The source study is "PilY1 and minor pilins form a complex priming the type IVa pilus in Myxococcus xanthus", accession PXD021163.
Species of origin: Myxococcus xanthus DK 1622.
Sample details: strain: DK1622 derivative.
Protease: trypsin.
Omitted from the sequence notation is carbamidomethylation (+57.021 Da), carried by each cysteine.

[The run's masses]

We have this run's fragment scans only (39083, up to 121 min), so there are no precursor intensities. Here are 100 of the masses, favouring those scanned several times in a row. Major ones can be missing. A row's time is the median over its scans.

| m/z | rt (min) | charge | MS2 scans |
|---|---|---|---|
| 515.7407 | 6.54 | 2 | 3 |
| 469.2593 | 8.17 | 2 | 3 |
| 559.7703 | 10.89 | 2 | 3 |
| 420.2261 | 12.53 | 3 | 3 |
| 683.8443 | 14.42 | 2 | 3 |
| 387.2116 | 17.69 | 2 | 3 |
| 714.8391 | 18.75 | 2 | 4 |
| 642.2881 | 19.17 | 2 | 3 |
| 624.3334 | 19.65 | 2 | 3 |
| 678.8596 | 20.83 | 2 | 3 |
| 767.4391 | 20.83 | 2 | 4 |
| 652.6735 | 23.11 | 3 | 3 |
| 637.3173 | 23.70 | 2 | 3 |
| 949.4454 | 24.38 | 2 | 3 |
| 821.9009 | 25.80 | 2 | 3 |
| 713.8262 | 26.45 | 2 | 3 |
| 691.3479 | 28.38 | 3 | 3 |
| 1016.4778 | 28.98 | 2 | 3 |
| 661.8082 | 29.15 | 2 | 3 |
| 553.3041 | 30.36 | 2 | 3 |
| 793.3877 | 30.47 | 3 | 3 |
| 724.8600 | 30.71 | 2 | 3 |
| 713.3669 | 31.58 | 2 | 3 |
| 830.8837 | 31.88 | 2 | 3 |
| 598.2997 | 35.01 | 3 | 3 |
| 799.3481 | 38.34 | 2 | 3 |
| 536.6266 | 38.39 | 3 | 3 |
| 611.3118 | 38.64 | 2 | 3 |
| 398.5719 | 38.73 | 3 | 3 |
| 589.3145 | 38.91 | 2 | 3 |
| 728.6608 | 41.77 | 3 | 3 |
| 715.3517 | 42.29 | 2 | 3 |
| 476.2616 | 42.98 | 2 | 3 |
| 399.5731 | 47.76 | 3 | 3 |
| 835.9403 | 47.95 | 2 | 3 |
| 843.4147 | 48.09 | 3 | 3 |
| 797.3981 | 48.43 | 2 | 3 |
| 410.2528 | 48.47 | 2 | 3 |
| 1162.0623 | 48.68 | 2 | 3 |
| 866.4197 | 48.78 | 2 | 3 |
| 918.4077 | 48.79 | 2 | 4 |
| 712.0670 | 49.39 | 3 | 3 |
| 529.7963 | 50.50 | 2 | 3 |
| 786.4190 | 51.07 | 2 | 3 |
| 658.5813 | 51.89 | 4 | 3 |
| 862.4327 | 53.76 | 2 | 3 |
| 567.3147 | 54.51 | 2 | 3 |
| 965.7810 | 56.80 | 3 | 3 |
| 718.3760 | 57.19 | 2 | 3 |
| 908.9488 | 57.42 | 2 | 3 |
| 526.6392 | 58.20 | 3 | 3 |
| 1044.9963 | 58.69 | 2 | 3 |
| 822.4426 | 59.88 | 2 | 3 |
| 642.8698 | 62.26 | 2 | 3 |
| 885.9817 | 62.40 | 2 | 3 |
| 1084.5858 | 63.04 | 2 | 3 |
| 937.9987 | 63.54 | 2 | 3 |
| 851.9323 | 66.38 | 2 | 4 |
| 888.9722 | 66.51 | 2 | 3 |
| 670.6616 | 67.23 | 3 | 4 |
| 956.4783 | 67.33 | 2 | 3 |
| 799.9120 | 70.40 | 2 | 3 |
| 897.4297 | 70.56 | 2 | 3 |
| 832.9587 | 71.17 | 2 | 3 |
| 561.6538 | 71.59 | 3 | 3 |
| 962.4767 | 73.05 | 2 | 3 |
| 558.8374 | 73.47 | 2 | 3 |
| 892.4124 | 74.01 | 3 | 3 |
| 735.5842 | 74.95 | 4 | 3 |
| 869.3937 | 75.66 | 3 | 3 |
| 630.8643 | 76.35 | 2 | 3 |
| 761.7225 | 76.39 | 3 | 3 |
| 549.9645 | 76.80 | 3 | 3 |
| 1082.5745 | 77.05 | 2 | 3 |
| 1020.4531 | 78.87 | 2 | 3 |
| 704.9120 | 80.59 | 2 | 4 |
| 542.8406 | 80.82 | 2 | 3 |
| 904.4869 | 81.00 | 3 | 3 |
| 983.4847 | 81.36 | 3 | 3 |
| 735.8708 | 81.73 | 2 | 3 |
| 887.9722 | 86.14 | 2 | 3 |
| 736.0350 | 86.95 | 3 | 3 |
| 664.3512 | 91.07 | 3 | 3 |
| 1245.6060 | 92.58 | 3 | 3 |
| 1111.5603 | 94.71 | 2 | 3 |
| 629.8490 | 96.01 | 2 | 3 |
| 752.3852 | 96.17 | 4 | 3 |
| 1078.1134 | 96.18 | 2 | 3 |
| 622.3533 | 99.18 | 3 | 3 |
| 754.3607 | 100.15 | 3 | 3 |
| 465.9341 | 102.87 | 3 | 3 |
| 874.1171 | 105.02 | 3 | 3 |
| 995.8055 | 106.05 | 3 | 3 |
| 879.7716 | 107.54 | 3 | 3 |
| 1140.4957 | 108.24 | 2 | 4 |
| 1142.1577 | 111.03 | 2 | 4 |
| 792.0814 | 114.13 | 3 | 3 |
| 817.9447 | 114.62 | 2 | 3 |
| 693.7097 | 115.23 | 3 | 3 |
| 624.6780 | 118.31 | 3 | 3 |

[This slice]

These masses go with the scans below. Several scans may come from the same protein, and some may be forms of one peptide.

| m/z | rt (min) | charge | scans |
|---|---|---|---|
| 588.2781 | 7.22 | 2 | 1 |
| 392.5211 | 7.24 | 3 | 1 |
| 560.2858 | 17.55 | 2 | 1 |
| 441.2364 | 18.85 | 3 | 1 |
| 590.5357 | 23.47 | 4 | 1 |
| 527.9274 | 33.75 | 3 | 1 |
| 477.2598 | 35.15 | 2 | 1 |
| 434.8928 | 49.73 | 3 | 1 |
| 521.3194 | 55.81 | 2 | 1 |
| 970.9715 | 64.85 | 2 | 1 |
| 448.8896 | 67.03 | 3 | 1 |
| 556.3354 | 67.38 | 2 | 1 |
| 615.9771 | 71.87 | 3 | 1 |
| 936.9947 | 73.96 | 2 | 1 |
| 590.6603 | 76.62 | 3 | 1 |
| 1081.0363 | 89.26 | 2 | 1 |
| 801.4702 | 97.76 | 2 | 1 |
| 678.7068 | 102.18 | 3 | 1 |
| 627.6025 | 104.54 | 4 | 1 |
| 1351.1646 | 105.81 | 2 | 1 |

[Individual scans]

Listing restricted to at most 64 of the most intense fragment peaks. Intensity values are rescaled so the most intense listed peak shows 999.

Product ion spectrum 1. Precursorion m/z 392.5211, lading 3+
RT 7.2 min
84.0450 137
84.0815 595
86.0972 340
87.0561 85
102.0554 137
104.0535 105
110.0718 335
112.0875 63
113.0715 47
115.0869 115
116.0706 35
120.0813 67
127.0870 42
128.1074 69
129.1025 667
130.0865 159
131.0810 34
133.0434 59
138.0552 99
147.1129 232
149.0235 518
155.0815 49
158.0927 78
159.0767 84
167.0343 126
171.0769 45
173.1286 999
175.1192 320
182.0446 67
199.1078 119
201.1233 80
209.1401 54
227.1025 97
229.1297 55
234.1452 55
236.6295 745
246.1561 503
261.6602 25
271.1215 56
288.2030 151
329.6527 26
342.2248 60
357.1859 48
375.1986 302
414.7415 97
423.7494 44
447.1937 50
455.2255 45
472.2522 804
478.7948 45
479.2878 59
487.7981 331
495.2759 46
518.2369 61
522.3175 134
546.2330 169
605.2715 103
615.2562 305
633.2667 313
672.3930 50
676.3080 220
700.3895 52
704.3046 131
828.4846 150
Peak labels: 84.0450 [imm(E-H2O)]; 102.0554 [imm(E)]; 104.0535 [imm(M)]; 112.0875 [imm(R-NH3)]; 158.0927 [y1-NH3]; 175.1192 [y1]; 229.1297 [y2-NH3]; 236.6295 [y4^2]; 246.1561 [y2]; 271.1215 [b2-NH3]; 357.1859 [y3-H2O]; 375.1986 [y3]; 455.2255 [y4-NH3]; 472.2522 [y4]; 518.2369 [a4]; 546.2330 [b4]; 605.2715 [a5]; 615.2562 [b5-H2O]; 633.2667 [b5]; 676.3080 [a6]; 704.3046 [b6]
Assignment: MREESAPEAR
Certainty: 99%
Close rivals: nothing close

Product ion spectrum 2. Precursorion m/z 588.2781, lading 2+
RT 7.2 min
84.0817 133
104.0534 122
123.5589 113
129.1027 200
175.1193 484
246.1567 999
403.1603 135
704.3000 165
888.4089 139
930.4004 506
The same neutral mass as scan 1, in a different charge state and at about the same time. The peaks in common include scan 1's b6, y1 and y2.
Peak labels: 104.0534 [imm(M)]; 175.1193 [y1]; 246.1567 [y2]; 704.3000 [b6]; 888.4089 [y8]; 930.4004 [b8]
Assignment: MREESAPEAR
Certainty: 90%
Close rivals: nothing close

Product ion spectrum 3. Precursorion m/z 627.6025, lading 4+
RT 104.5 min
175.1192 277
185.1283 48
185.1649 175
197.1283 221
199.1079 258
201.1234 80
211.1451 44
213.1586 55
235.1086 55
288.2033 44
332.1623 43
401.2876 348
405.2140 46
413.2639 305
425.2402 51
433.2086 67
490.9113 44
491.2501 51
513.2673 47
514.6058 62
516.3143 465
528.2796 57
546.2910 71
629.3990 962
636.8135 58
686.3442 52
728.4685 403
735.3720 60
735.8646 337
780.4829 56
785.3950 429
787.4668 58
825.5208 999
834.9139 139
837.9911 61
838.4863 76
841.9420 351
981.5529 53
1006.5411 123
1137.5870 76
Peak labels: 175.1192 [y1]; 185.1649 [internal VL-CO]; 197.1283 [internal PV]; 199.1079 [b2]; 201.1234 [internal VT]; 211.1451 [internal LP]; 213.1586 [internal VL]; 235.1086 [internal SF]; 288.2033 [y2]; 332.1623 [internal PSF]; 401.2876 [y3]; 405.2140 [a4]; 413.2639 [y7^2]; 425.2402 [internal PVLD]; 433.2086 [b4]; 490.9113 [b14^3]; 491.2501 [b14^3+i]; 516.3143 [y4]; 528.2796 [b5-H2O]; 546.2910 [b5]; 629.3990 [y5]; 728.4685 [y6]; 735.8646 [b14^2]; 785.3950 [b15^2]; 787.4668 [y14^2]; 825.5208 [y7]; 837.9911 [y15^2]; 838.4863 [y15^2+i]; 841.9420 [b16^2]; 981.5529 [y18^2]
Assignment: TPSFIMGVTGHRGEVLPVLDLLR
Certainty: 99%
Close rivals: nothing close

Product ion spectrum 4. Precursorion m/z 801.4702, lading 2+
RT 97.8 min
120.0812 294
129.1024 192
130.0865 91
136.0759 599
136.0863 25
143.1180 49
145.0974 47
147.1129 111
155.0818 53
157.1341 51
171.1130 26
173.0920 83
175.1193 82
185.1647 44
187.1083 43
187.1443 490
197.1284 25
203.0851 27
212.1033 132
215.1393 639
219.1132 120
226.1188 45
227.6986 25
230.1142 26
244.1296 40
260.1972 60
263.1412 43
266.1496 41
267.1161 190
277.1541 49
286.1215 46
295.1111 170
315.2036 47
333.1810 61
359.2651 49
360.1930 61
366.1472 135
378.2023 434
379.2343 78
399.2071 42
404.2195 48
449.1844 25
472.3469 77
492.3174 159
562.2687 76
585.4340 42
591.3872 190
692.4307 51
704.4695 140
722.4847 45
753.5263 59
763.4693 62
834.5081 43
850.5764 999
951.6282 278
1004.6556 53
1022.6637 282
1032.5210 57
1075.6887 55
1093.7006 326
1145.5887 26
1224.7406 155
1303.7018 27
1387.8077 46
Peak labels: 129.1024 [y1-H2O]; 130.0865 [y1-NH3]; 136.0759 [imm(Y)]; 145.0974 [internal AT-CO]; 147.1129 [y1]; 155.0818 [internal AT-H2O]; 173.0920 [internal AT]; 187.1443 [a2]; 197.1284 [b2-H2O]; 203.0851 [internal MA]; 215.1393 [b2]; 226.1188 [internal AAT-H2O]; 244.1296 [internal AAT]; 260.1972 [y2]; 266.1496 [internal PPA]; 267.1161 [internal YM-CO]; 277.1541 [internal LY]; 295.1111 [internal YM]; 359.2651 [y3]; 360.1930 [b3-H2O]; 366.1472 [internal YMA]; 378.2023 [b3]; 379.2343 [internal PPAL]; 472.3469 [y4]; 492.3174 [internal PPALL]; 562.2687 [b5-H2O]; 585.4340 [y5]; 591.3872 [internal PPALLV]; 753.5263 [y7]; 850.5764 [y8]; 951.6282 [y9]; 1004.6556 [y10-H2O]; 1022.6637 [y10]; 1075.6887 [y11-H2O]; 1093.7006 [y11]; 1224.7406 [y12]; 1387.8077 [y13]
Assignment: TLYMAATPPALLVLK
Certainty: 99%
Close rivals: nothing close

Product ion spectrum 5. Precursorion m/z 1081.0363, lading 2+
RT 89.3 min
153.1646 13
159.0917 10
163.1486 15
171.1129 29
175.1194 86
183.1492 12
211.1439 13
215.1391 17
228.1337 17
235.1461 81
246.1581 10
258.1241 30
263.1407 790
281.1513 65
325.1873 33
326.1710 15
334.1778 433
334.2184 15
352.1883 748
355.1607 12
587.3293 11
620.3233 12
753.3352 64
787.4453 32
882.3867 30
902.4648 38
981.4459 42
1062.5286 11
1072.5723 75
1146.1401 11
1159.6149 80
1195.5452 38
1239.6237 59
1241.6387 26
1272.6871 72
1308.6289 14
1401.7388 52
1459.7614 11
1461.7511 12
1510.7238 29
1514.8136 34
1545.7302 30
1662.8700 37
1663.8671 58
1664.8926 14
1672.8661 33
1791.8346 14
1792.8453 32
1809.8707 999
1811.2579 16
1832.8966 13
Peak labels: 159.0917 [imm(W)]; 175.1194 [y1]; 246.1581 [y2]; 258.1241 [b2]; 587.3293 [y5]; 787.4453 [y7]; 902.4648 [y8]; 1072.5723 [y10]; 1159.6149 [y11]; 1272.6871 [y12]; 1401.7388 [y13]; 1514.8136 [y14]; 1672.8661 [y16]; 1832.8966 [y17]
Assignment: AWACGTLELSGLDSLNQVAR
Certainty: 90%
Close rivals: nothing close

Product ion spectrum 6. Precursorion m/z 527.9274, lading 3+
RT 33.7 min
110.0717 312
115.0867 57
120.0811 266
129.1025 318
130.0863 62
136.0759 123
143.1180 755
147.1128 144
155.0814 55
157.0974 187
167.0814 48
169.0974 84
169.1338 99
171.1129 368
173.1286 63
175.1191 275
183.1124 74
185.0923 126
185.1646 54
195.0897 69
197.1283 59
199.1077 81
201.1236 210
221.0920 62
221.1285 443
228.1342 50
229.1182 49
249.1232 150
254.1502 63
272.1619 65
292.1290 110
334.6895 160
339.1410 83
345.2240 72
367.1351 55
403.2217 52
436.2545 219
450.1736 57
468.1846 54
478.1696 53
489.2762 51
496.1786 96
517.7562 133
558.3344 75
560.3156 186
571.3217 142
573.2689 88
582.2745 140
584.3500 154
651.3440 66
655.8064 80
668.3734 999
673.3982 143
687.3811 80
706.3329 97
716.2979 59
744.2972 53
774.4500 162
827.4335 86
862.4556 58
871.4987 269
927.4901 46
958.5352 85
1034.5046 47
Peak labels: 110.0717 [imm(H)]; 120.0811 [imm(F)]; 143.1180 [a2]; 171.1129 [b2]; 173.1286 [internal VT-CO]; 175.1191 [y1]; 183.1124 [internal VT-H2O]; 195.0897 [internal GH]; 201.1236 [internal VT]; 221.1285 [internal TF-CO]; 229.1182 [internal EV]; 249.1232 [internal TF]; 254.1502 [b3-H2O]; 272.1619 [b3]; 334.6895 [y6^2]; 345.2240 [y3]; 367.1351 [internal GDGH]; 403.2217 [y7^2]; 517.7562 [y10^2]; 571.3217 [y5]; 573.2689 [y11-H2O^2]; 582.2745 [y11^2]; 651.3440 [y6-NH3]; 655.8064 [y12^2]; 668.3734 [y6]; 706.3329 [y13^2]; 862.4556 [y8]; 1034.5046 [y10]
Assignment: AVTFEGDGHPPEVAR
Certainty: 99%
Close rivals: nothing close

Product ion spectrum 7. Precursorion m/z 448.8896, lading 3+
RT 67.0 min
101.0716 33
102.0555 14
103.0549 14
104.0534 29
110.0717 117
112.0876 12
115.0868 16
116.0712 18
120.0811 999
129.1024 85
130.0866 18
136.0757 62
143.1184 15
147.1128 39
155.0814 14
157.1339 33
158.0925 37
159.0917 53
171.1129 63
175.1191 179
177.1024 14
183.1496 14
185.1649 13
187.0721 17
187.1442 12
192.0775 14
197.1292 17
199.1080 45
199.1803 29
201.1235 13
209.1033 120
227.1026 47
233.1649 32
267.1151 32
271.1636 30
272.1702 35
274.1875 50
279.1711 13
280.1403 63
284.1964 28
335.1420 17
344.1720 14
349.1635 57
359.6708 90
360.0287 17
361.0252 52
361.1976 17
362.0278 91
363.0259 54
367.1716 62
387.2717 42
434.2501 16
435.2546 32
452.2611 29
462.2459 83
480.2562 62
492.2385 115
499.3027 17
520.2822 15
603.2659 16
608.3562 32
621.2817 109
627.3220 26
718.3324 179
Peak labels: 102.0555 [imm(E)]; 104.0534 [imm(M)]; 110.0717 [imm(H)]; 112.0876 [imm(R-NH3)]; 120.0811 [imm(F)]; 158.0925 [y1-NH3]; 159.0917 [imm(W)]; 175.1191 [y1]; 199.1080 [internal PE-CO]; 201.1235 [internal SL]; 209.1033 [b2]; 227.1026 [internal PE]; 280.1403 [b3]; 344.1720 [y2-NH3]; 349.1635 [b4-H2O]; 359.6708 [y5^2]; 361.1976 [y2]; 367.1716 [b4]; 452.2611 [a5]; 462.2459 [b5-H2O]; 480.2562 [b5]; 492.2385 [y3]; 603.2659 [y4-H2O]; 621.2817 [y4]; 627.3220 [b6]; 718.3324 [y5]
Assignment: AHASLFPEMWR
Certainty: 99%
Close rivals: nothing close

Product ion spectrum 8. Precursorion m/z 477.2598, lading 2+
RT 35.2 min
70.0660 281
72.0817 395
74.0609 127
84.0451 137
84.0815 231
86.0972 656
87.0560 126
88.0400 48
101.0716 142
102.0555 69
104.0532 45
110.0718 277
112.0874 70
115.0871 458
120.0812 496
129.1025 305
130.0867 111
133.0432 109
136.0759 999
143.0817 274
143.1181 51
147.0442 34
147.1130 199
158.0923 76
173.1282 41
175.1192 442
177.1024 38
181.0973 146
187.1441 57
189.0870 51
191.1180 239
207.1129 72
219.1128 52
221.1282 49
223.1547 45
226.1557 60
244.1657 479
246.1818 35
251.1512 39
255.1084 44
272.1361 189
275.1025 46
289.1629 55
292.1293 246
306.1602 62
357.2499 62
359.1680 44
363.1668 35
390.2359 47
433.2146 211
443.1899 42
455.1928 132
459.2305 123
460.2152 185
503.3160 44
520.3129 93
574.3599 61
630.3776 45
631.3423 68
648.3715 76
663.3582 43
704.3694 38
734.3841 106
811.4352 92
Peak labels: 70.0660 [imm(P)]; 84.0451 [imm(Q-NH3)]; 84.0815 [imm(K-NH3)]; 86.0972 [imm(L/I)]; 101.0716 [imm(Q)]; 115.0871 [a2]; 129.1025 [y1-H2O]; 130.0867 [y1-NH3]; 136.0759 [imm(Y)]; 143.0817 [b2]; 147.1130 [y1]; 226.1557 [y2-H2O]; 244.1657 [y2]; 357.2499 [y3]; 363.1668 [internal AYQ]; 455.1928 [internal YQY]; 520.3129 [y4]; 631.3423 [y5-NH3]; 648.3715 [y5]; 811.4352 [y6]
Assignment: AAYQYLPK
Certainty: 99%
Close rivals: nothing close

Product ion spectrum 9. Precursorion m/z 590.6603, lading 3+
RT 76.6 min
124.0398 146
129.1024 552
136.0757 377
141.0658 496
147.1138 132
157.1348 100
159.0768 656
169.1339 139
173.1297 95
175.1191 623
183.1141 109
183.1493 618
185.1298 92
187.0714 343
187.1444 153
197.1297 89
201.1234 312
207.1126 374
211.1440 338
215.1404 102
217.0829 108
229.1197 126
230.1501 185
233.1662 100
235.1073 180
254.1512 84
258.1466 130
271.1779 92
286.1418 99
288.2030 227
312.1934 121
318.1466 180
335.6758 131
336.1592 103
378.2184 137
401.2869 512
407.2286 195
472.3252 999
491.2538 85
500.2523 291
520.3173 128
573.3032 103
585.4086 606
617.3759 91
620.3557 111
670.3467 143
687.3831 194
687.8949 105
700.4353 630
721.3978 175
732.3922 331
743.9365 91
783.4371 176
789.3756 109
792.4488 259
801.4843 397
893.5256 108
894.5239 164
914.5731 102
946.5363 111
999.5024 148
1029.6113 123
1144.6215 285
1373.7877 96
Peak labels: 157.1348 [internal LA-CO]; 159.0768 [a2]; 175.1191 [y1]; 183.1493 [internal PL-CO]; 185.1298 [internal LA]; 187.0714 [b2]; 187.1444 [internal LT-CO]; 197.1297 [internal LT-H2O]; 201.1234 [internal DL-CO]; 211.1440 [internal PL]; 215.1404 [internal LT]; 217.0829 [internal TD]; 229.1197 [internal DL]; 230.1501 [internal TK]; 271.1779 [y2-NH3]; 288.2030 [y2]; 312.1934 [internal PLT]; 401.2869 [y3]; 472.3252 [y4]; 585.4086 [y5]; 687.3831 [y12^2]; 700.4353 [y6]; 792.4488 [y14^2]; 801.4843 [y7]; 914.5731 [y8]; 1144.6215 [y10]
Assignment: GEPLTKDDLTDLALLR
Certainty: 99%
Close rivals: nothing close

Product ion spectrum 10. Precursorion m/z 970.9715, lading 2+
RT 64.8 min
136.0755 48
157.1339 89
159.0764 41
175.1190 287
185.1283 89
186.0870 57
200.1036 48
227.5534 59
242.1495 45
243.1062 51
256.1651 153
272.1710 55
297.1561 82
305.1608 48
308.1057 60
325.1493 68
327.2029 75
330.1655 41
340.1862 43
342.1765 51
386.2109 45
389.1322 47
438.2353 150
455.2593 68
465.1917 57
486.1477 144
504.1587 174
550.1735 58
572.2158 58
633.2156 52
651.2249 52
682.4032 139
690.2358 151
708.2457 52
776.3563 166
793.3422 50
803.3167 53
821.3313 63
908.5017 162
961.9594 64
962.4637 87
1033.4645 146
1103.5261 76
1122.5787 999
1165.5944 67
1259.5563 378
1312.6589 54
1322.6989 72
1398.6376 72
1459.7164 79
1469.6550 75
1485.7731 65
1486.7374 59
Peak labels: 157.1339 [a2]; 175.1190 [y1]; 185.1283 [b2]; 200.1036 [internal AQ]; 256.1651 [b3]; 305.1608 [y2-NH3]; 308.1057 [internal FC]; 327.2029 [b4]; 342.1765 [internal AAQA]; 438.2353 [b5-NH3]; 455.2593 [b5]; 465.1917 [y3-NH3]; 682.4032 [b7]; 776.3563 [y5]; 908.5017 [b9]; 961.9594 [parent-H2O^2]; 962.4637 [parent-NH3^2]; 1033.4645 [y7]; 1165.5944 [b11]; 1259.5563 [y9]; 1312.6589 [b12]; 1398.6376 [y10-NH3]; 1459.7164 [b13]; 1469.6550 [y11-NH3]
Assignment: ALAAQARPEQEFFCFR
Certainty: 99%
Close rivals: nothing close

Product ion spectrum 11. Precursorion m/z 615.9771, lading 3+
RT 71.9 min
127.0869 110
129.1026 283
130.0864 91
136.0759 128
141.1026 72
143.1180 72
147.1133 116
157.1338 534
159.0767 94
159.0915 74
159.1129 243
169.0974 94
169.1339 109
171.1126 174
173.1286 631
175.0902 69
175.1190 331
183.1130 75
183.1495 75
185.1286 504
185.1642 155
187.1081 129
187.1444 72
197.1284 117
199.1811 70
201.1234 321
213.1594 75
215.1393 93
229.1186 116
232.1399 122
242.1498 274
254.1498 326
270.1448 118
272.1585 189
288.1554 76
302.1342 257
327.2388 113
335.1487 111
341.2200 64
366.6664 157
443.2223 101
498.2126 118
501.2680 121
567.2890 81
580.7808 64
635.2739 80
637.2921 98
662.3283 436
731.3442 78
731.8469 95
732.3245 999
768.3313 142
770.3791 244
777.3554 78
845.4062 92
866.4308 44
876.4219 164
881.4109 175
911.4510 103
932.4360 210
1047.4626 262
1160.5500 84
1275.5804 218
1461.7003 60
Peak labels: 136.0759 [imm(Y)]; 157.1338 [a2]; 159.0767 [internal AS]; 159.1129 [internal SV-CO]; 169.0974 [internal SV-H2O]; 173.1286 [internal SI-CO]; 175.1190 [y1]; 183.1130 [internal SI-H2O]; 185.1286 [b2]; 187.1081 [internal SV]; 201.1234 [internal SI]; 229.1186 [internal DL]; 254.1498 [b3-H2O]; 270.1448 [internal SIS-H2O]; 272.1585 [b3]; 288.1554 [internal SIS]; 302.1342 [internal SVD]; 335.1487 [y2]; 366.6664 [y5^2]; 498.2126 [y3]; 580.7808 [y9^2]; 635.2739 [y4]; 731.3442 [y12^2]; 731.8469 [y12^2+i]; 732.3245 [y5]; 845.4062 [y6]; 932.4360 [y7]; 1047.4626 [y8]; 1160.5500 [y9]; 1275.5804 [y10]
Assignment: LASISVDLDSLPHYCR
Certainty: 99%
Close rivals: nothing close

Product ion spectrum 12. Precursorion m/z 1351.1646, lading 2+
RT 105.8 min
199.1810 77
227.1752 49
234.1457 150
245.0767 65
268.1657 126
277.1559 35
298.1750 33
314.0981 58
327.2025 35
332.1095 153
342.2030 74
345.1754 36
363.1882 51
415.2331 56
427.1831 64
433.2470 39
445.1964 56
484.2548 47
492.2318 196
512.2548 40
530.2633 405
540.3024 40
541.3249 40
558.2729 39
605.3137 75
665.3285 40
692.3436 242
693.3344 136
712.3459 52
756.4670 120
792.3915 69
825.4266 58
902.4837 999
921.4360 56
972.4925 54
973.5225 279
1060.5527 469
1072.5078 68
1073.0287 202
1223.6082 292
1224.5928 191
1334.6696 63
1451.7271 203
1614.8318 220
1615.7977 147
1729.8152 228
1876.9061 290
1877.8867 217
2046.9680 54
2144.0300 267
Peak labels: 199.1810 [a2]; 227.1752 [b2]; 234.1457 [y2]; 245.0767 [internal DE]; 268.1657 [internal PGL]; 298.1750 [internal PLS]; 314.0981 [internal DES-H2O]; 332.1095 [internal DES]; 342.2030 [b3]; 345.1754 [y3-H2O]; 363.1882 [y3]; 415.2331 [internal PGLF]; 492.2318 [y4]; 530.2633 [internal PGLFD]; 540.3024 [internal PLSLE]; 558.2729 [b5]; 605.3137 [y5]; 692.3436 [y6]; 712.3459 [b7]; 825.4266 [b8]; 902.4837 [y8]; 972.4925 [b9]; 973.5225 [y9]; 1060.5527 [y10]; 1072.5078 [y19^2]; 1223.6082 [y11]; 1334.6696 [y12-H2O]; 1451.7271 [y13]; 1729.8152 [y15]; 1876.9061 [y16]; 2046.9680 [y18]; 2144.0300 [y19]
Assignment: LLDESPGLFDYVEYSAPLSLEESK
Certainty: 99%
Close rivals: nothing close

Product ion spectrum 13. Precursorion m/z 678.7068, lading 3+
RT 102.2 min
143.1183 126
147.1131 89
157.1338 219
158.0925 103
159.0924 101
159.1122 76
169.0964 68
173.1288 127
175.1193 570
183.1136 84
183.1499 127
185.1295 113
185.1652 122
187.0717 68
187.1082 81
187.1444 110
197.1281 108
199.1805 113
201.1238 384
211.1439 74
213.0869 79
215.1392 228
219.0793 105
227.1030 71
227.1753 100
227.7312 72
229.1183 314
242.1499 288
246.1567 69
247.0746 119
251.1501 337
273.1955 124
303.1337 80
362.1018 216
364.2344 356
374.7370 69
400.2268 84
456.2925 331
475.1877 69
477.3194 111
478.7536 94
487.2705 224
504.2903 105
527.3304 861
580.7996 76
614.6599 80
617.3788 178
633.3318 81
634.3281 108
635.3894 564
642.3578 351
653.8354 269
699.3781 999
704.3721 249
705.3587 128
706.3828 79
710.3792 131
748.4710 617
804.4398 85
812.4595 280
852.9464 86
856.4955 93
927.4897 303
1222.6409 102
Peak labels: 157.1338 [internal AI-CO]; 158.0925 [y1-NH3]; 169.0964 [internal AP]; 173.1288 [internal IS-CO]; 175.1193 [y1]; 183.1136 [internal IS-H2O]; 183.1499 [internal PL-CO]; 185.1295 [internal AI]; 187.0717 [internal DA]; 199.1805 [internal II-CO]; 201.1238 [internal IS]; 211.1439 [internal PL]; 219.0793 [internal DM-CO]; 227.1753 [internal II]; 229.1183 [internal ID]; 246.1567 [y2]; 247.0746 [internal DM]; 251.1501 [b2]; 362.1018 [internal DMD]; 364.2344 [b3]; 374.7370 [b7^2]; 456.2925 [y4]; 475.1877 [internal IDMD]; 477.3194 [b4]; 527.3304 [y5]; 617.3788 [b6-H2O]; 635.3894 [b6]; 642.3578 [y6]; 699.3781 [y7]; 748.4710 [b7]; 812.4595 [y8]; 927.4897 [y9]; 1222.6409 [b11]
Assignment: LHIISAIIDMDLGDAPLAR
Certainty: 99%
Close rivals: nothing close

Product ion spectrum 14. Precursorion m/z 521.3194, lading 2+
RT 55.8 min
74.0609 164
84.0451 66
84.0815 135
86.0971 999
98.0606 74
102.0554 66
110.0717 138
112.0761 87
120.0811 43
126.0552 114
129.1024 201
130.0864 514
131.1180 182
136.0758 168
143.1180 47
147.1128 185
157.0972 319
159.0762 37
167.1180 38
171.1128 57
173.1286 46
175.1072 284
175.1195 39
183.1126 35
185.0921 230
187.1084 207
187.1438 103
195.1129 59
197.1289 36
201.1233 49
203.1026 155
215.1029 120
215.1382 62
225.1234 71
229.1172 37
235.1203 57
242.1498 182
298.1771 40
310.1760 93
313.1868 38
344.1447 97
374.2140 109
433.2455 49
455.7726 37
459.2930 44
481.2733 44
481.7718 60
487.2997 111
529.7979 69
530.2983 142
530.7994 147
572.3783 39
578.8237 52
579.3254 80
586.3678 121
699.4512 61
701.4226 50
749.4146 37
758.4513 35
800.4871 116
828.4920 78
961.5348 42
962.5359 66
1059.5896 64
Peak labels: 84.0451 [imm(E-H2O)]; 84.0815 [imm(K-NH3)]; 86.0971 [imm(L/I)]; 102.0554 [imm(E)]; 129.1024 [y1-H2O]; 130.0864 [y1-NH3]; 147.1128 [y1]; 225.1234 [b2-NH3]; 242.1498 [b2]; 313.1868 [internal LAQ]; 455.7726 [y8-H2O^2]; 459.2930 [y4]; 572.3783 [y5]; 701.4226 [y6]; 800.4871 [y7]
Assignment: LQVELAQLK
Certainty: 99%
Close rivals: nothing close
Probably mixed in: DVELVLGAAR, charge 2, m/z 521.80; its peaks: 175.1195 [y1]; 215.1029 [b2]; 344.1447 [b3]; 374.2140 [y4]; 487.2997 [y5]; 586.3678 [y6]; 699.4512 [y7]; 828.4920 [y8]

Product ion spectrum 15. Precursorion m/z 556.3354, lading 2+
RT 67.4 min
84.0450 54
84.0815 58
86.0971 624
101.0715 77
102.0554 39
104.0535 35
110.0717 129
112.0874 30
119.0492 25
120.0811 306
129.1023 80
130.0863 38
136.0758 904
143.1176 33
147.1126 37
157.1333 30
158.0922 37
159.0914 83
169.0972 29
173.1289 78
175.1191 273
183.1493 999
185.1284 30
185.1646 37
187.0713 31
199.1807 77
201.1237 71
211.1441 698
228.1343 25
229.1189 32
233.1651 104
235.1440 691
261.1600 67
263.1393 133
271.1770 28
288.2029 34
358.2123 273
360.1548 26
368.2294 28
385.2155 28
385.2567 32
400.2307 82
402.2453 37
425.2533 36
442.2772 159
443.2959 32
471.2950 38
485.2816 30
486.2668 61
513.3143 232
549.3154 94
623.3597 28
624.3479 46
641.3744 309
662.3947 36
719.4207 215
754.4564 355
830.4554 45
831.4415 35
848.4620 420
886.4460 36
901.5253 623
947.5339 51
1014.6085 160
Peak labels: 84.0450 [imm(Q-NH3)]; 86.0971 [imm(L/I)]; 101.0715 [imm(Q)]; 112.0874 [imm(R-NH3)]; 120.0811 [imm(F)]; 158.0922 [y1-NH3]; 175.1191 [y1]; 183.1493 [a2]; 211.1441 [b2]; 233.1651 [internal LF-CO]; 261.1600 [internal LF]; 271.1770 [y2-NH3]; 288.2029 [y2]; 358.2123 [b3]; 368.2294 [y3-NH3]; 385.2567 [y3]; 425.2533 [y4-NH3]; 442.2772 [y4]; 471.2950 [b4]; 513.3143 [y5]; 624.3479 [y6-NH3]; 641.3744 [y6]; 754.4564 [y7]; 901.5253 [y8]; 1014.6085 [y9]
Assignment: PLFLQAGPIR
Certainty: 90%
Close rivals: nothing close
Probably mixed in: YVEGIFNLR, charge 2, m/z 555.80; its peaks: 263.1393 [b2]; 402.2453 [y3]; 549.3154 [y4]; 662.3947 [y5]; 719.4207 [y6]; 848.4620 [y7]; 947.5339 [y8]

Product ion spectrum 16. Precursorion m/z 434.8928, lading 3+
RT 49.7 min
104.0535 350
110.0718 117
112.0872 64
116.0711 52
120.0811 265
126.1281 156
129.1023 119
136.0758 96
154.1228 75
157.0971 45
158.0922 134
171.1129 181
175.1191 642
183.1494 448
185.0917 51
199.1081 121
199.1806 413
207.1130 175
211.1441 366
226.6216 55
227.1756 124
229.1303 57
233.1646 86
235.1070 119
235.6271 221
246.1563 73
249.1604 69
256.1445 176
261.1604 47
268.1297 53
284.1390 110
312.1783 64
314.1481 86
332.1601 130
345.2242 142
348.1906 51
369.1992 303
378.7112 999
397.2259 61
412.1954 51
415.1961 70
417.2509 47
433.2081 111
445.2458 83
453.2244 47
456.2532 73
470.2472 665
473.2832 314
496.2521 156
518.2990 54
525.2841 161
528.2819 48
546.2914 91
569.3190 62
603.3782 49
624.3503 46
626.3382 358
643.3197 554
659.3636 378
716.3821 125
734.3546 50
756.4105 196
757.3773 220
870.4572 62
Relative to scan 3, this peptide measures about 1204.72 Da lighter. Shared peaks include scan 3's b2, b4, b5 and y1. Moved by the same mass, divided by the ion's charge: scan 3's y15^2 to 235.6271 (y4^2 here).
Peak labels: 104.0535 [imm(M)]; 110.0718 [imm(H)]; 112.0872 [imm(R-NH3)]; 120.0811 [imm(F)]; 158.0922 [y1-NH3]; 171.1129 [a2]; 175.1191 [y1]; 199.1081 [b2]; 226.6216 [y4-H2O^2]; 235.6271 [y4^2]; 268.1297 [b3-H2O]; 312.1783 [y2]; 314.1481 [internal PSF-H2O]; 332.1601 [internal PSF]; 348.1906 [internal SFI]; 369.1992 [y3]; 415.1961 [b4-H2O]; 433.2081 [b4]; 445.2458 [internal PSFI]; 453.2244 [y4-NH3]; 470.2472 [y4]; 518.2990 [a5]; 528.2819 [b5-H2O]; 546.2914 [b5]; 569.3190 [y5]; 626.3382 [y6]; 734.3546 [b7]; 757.3773 [y7]; 870.4572 [y8]
Assignment: TPSFIMGVTGHR
Certainty: 99%
Close rivals: nothing close

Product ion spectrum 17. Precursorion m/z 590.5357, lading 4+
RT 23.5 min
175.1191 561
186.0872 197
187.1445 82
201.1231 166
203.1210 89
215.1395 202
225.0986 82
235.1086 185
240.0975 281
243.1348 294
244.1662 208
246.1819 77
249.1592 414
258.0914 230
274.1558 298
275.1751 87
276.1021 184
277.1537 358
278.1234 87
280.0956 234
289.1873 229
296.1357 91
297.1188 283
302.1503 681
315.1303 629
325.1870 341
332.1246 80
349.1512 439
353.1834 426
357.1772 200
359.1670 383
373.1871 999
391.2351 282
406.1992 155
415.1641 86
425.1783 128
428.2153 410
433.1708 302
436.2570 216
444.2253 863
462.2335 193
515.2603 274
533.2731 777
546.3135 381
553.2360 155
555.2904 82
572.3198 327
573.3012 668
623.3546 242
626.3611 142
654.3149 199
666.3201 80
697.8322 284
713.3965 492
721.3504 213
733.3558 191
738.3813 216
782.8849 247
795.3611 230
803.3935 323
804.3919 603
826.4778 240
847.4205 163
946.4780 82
Peak labels: 175.1191 [y1]; 278.1234 [b3-H2O]; 296.1357 [b3]; 425.1783 [b4]; 533.2731 [y9-H2O^2]; 553.2360 [b6]; 623.3546 [y5]; 654.3149 [y11^2]; 666.3201 [b7]; 697.8322 [y12^2]; 721.3504 [y6-NH3]; 733.3558 [y13^2]; 738.3813 [y6]; 782.8849 [y14^2]; 795.3611 [b8]; 946.4780 [y8]
Assignment: ASHEAGIEVASHSHAHDYALTR
Certainty: 99%
Close rivals: nothing close

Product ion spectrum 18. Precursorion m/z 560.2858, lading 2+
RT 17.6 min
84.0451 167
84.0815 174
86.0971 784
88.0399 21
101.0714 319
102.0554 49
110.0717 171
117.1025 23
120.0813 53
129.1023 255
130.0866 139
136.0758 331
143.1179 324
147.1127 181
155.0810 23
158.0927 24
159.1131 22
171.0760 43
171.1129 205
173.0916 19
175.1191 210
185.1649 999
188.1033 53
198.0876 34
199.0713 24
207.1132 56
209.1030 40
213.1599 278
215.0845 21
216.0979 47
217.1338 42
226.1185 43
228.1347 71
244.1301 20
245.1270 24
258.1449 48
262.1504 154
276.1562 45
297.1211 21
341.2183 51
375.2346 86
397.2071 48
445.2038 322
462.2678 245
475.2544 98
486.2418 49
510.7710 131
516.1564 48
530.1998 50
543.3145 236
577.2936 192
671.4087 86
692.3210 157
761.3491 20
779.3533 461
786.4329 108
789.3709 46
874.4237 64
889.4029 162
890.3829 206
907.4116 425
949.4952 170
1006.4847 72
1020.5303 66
Peak labels: 84.0451 [imm(Q-NH3)]; 86.0971 [imm(L/I)]; 88.0399 [imm(D)]; 101.0714 [imm(Q)]; 158.0927 [y1-NH3]; 175.1191 [y1]; 185.1649 [a2]; 188.1033 [internal QS-CO]; 198.0876 [internal QS-H2O]; 213.1599 [b2]; 216.0979 [internal QS]; 228.1347 [internal VQ]; 245.1270 [y2-NH3]; 262.1504 [y2]; 341.2183 [b3]; 375.2346 [y3]; 445.2038 [y8-H2O^2]; 462.2678 [y4]; 577.2936 [y5]; 692.3210 [y6]; 761.3491 [y7-H2O]; 779.3533 [y7]; 889.4029 [y8-H2O]; 890.3829 [y8-NH3]; 907.4116 [y8]; 1006.4847 [y9]
Assignment: LVQSDDSLSR
Certainty: 99%
Close rivals: nothing close
Probably mixed in: VAYDKPGLEK, charge 2, m/z 560.31; its peaks: 147.1127 [y1]; 171.1129 [b2]; 276.1562 [y2]; 543.3145 [y5]; 671.4087 [y6]; 786.4329 [y7]; 949.4952 [y8]; 1020.5303 [y9]

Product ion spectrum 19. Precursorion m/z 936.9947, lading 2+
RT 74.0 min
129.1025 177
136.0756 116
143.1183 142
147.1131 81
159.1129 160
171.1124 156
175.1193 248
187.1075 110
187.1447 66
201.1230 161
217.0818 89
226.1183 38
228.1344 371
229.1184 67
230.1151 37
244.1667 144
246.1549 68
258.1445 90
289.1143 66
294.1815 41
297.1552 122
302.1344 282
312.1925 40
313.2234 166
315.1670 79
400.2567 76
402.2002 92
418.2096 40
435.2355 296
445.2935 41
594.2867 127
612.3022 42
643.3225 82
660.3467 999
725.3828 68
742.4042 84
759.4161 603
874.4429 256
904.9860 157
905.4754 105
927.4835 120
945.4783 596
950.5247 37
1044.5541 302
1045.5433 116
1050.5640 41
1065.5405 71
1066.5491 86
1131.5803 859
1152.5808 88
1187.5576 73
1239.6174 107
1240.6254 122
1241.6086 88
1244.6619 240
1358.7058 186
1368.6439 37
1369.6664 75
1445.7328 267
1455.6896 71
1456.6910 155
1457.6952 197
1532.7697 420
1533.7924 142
Peak labels: 136.0756 [imm(Y)]; 143.1183 [a2]; 159.1129 [internal SV-CO]; 171.1124 [b2]; 175.1193 [y1]; 187.1075 [internal SV]; 201.1230 [internal LS]; 226.1183 [internal PQ]; 228.1344 [b3]; 258.1445 [internal GLS]; 289.1143 [internal SSN]; 297.1552 [internal SNL-H2O]; 315.1670 [internal SNL]; 402.2002 [internal LSSN]; 418.2096 [y3-NH3]; 435.2355 [y3]; 612.3022 [b7-NH3]; 643.3225 [y5-NH3]; 660.3467 [y5]; 725.3828 [b8-NH3]; 742.4042 [b8]; 759.4161 [y6]; 874.4429 [y7]; 945.4783 [y8]; 1044.5541 [y9]; 1131.5803 [y10]; 1244.6619 [y11]; 1358.7058 [y12]; 1445.7328 [y13]; 1532.7697 [y14]
Assignment: GLGLSSNLSVADVPQPYR
Certainty: 99%
Close rivals: nothing close

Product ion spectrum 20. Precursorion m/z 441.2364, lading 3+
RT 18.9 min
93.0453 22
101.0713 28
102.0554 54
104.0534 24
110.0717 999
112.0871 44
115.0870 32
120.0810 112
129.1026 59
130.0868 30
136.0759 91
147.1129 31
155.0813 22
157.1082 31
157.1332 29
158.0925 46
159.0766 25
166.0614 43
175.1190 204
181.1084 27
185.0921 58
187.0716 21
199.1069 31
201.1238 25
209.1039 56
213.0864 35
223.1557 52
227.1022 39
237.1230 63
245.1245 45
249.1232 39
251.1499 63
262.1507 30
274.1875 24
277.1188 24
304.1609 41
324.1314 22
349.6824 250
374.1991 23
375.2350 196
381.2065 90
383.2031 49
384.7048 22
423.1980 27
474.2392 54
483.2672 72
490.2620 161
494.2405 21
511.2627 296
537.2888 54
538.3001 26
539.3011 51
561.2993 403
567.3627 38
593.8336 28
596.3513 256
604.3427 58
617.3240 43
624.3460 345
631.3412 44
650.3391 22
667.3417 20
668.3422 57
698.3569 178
Peak labels: 102.0554 [imm(E)]; 110.0717 [imm(H)]; 112.0871 [imm(R-NH3)]; 155.0813 [internal GP]; 157.1082 [y1-H2O]; 158.0925 [y1-NH3]; 159.0766 [internal AD-CO]; 175.1190 [y1]; 181.1084 [internal HA-CO]; 187.0716 [internal AD]; 199.1069 [internal PE-CO]; 201.1238 [internal LS]; 209.1039 [internal HA]; 223.1557 [internal IH-CO]; 227.1022 [internal PE]; 237.1230 [y4-NH3^2]; 245.1245 [y2-NH3]; 251.1499 [internal IH]; 262.1507 [y2]; 304.1609 [b6-NH3^2]; 324.1314 [internal HAD]; 349.6824 [y6^2]; 375.2350 [y3]; 381.2065 [b7^2]; 423.1980 [b4-NH3]; 474.2392 [b9^2]; 483.2672 [a5]; 490.2620 [y4]; 494.2405 [b5-NH3]; 511.2627 [b5]; 561.2993 [y5]; 596.3513 [a6]; 624.3460 [b6]; 698.3569 [y6]
Assignment: RGPEAIHADLSR
Certainty: 99%
Close rivals: nothing close

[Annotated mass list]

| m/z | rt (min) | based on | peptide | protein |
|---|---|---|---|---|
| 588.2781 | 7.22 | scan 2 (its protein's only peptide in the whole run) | MREESAPEAR | rimI (rests on one peptide) |
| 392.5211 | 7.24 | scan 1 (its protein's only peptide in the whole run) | MREESAPEAR | rimI (rests on one peptide) |
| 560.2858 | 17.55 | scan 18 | LVQSDDSLSR | hflX |
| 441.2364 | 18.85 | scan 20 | RGPEAIHADLSR | Polysaccharide deacetylase domain protein (Q1DAZ0) |
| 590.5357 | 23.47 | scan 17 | ASHEAGIEVASHSHAHDYALTR | Polysaccharide deacetylase domain protein (Q1DAZ0) |
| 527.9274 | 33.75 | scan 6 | AVTFEGDGHPPEVAR | DUF692 family protein (Q1D4T8) |
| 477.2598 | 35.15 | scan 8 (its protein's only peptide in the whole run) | AAYQYLPK | ubiE (rests on one peptide) |
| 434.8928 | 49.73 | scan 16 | TPSFIMGVTGHR | frzA |
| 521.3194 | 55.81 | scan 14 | LQVELAQLK | hflX |
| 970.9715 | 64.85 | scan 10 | ALAAQARPEQEFFCFR | frzA |
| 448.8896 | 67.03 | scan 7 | AHASLFPEMWR | DUF692 family protein (Q1D4T8) |
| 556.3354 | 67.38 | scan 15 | PLFLQAGPIR | Uncharacterized protein (Q1D6Z3) |
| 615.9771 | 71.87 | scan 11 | LASISVDLDSLPHYCR | Polysaccharide deacetylase domain protein (Q1DAZ0) |
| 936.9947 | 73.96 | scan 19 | GLGLSSNLSVADVPQPYR | DUF692 family protein (Q1D4T8) |
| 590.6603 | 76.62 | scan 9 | GEPLTKDDLTDLALLR | hflX |
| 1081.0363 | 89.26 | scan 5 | AWACGTLELSGLDSLNQVAR | DUF692 family protein (Q1D4T8) |
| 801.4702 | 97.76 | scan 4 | TLYMAATPPALLVLK | Putative DNA-binding domain-containing protein (Q1D2L3) |
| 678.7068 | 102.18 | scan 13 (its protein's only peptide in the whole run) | LHIISAIIDMDLGDAPLAR | Response regulator/DnaJ domain protein (Q1D394) (rests on one peptide) |
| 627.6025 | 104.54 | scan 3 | TPSFIMGVTGHRGEVLPVLDLLR | frzA |
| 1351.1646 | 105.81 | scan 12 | LLDESPGLFDYVEYSAPLSLEESK | DUF692 family protein (Q1D4T8) |

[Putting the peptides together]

- Scans 3, 10 and 16: 3 peptides of Protein FrzA (frzA, P43498). These scans cover residues 6-21 and 49-71 of its 160 residues.
- Scans 5, 6, 7, 12 and 19: 5 peptides of DUF692 family protein (MXAN_4160, Q1D4T8). These scans cover residues 27-79, 276-290 and 482-501 of its 562 residues.
- Scans 9, 14 and 18: 3 peptides of GTPase HflX (hflX, Q1DCL0). These scans cover residues 100-115, 302-310 and 316-325 of its 550 residues.
- Scans 11, 17 and 20: 3 peptides of Polysaccharide deacetylase domain protein (MXAN_1945, Q1DAZ0). These scans cover residues 3-18 and 75-108 of its 312 residues.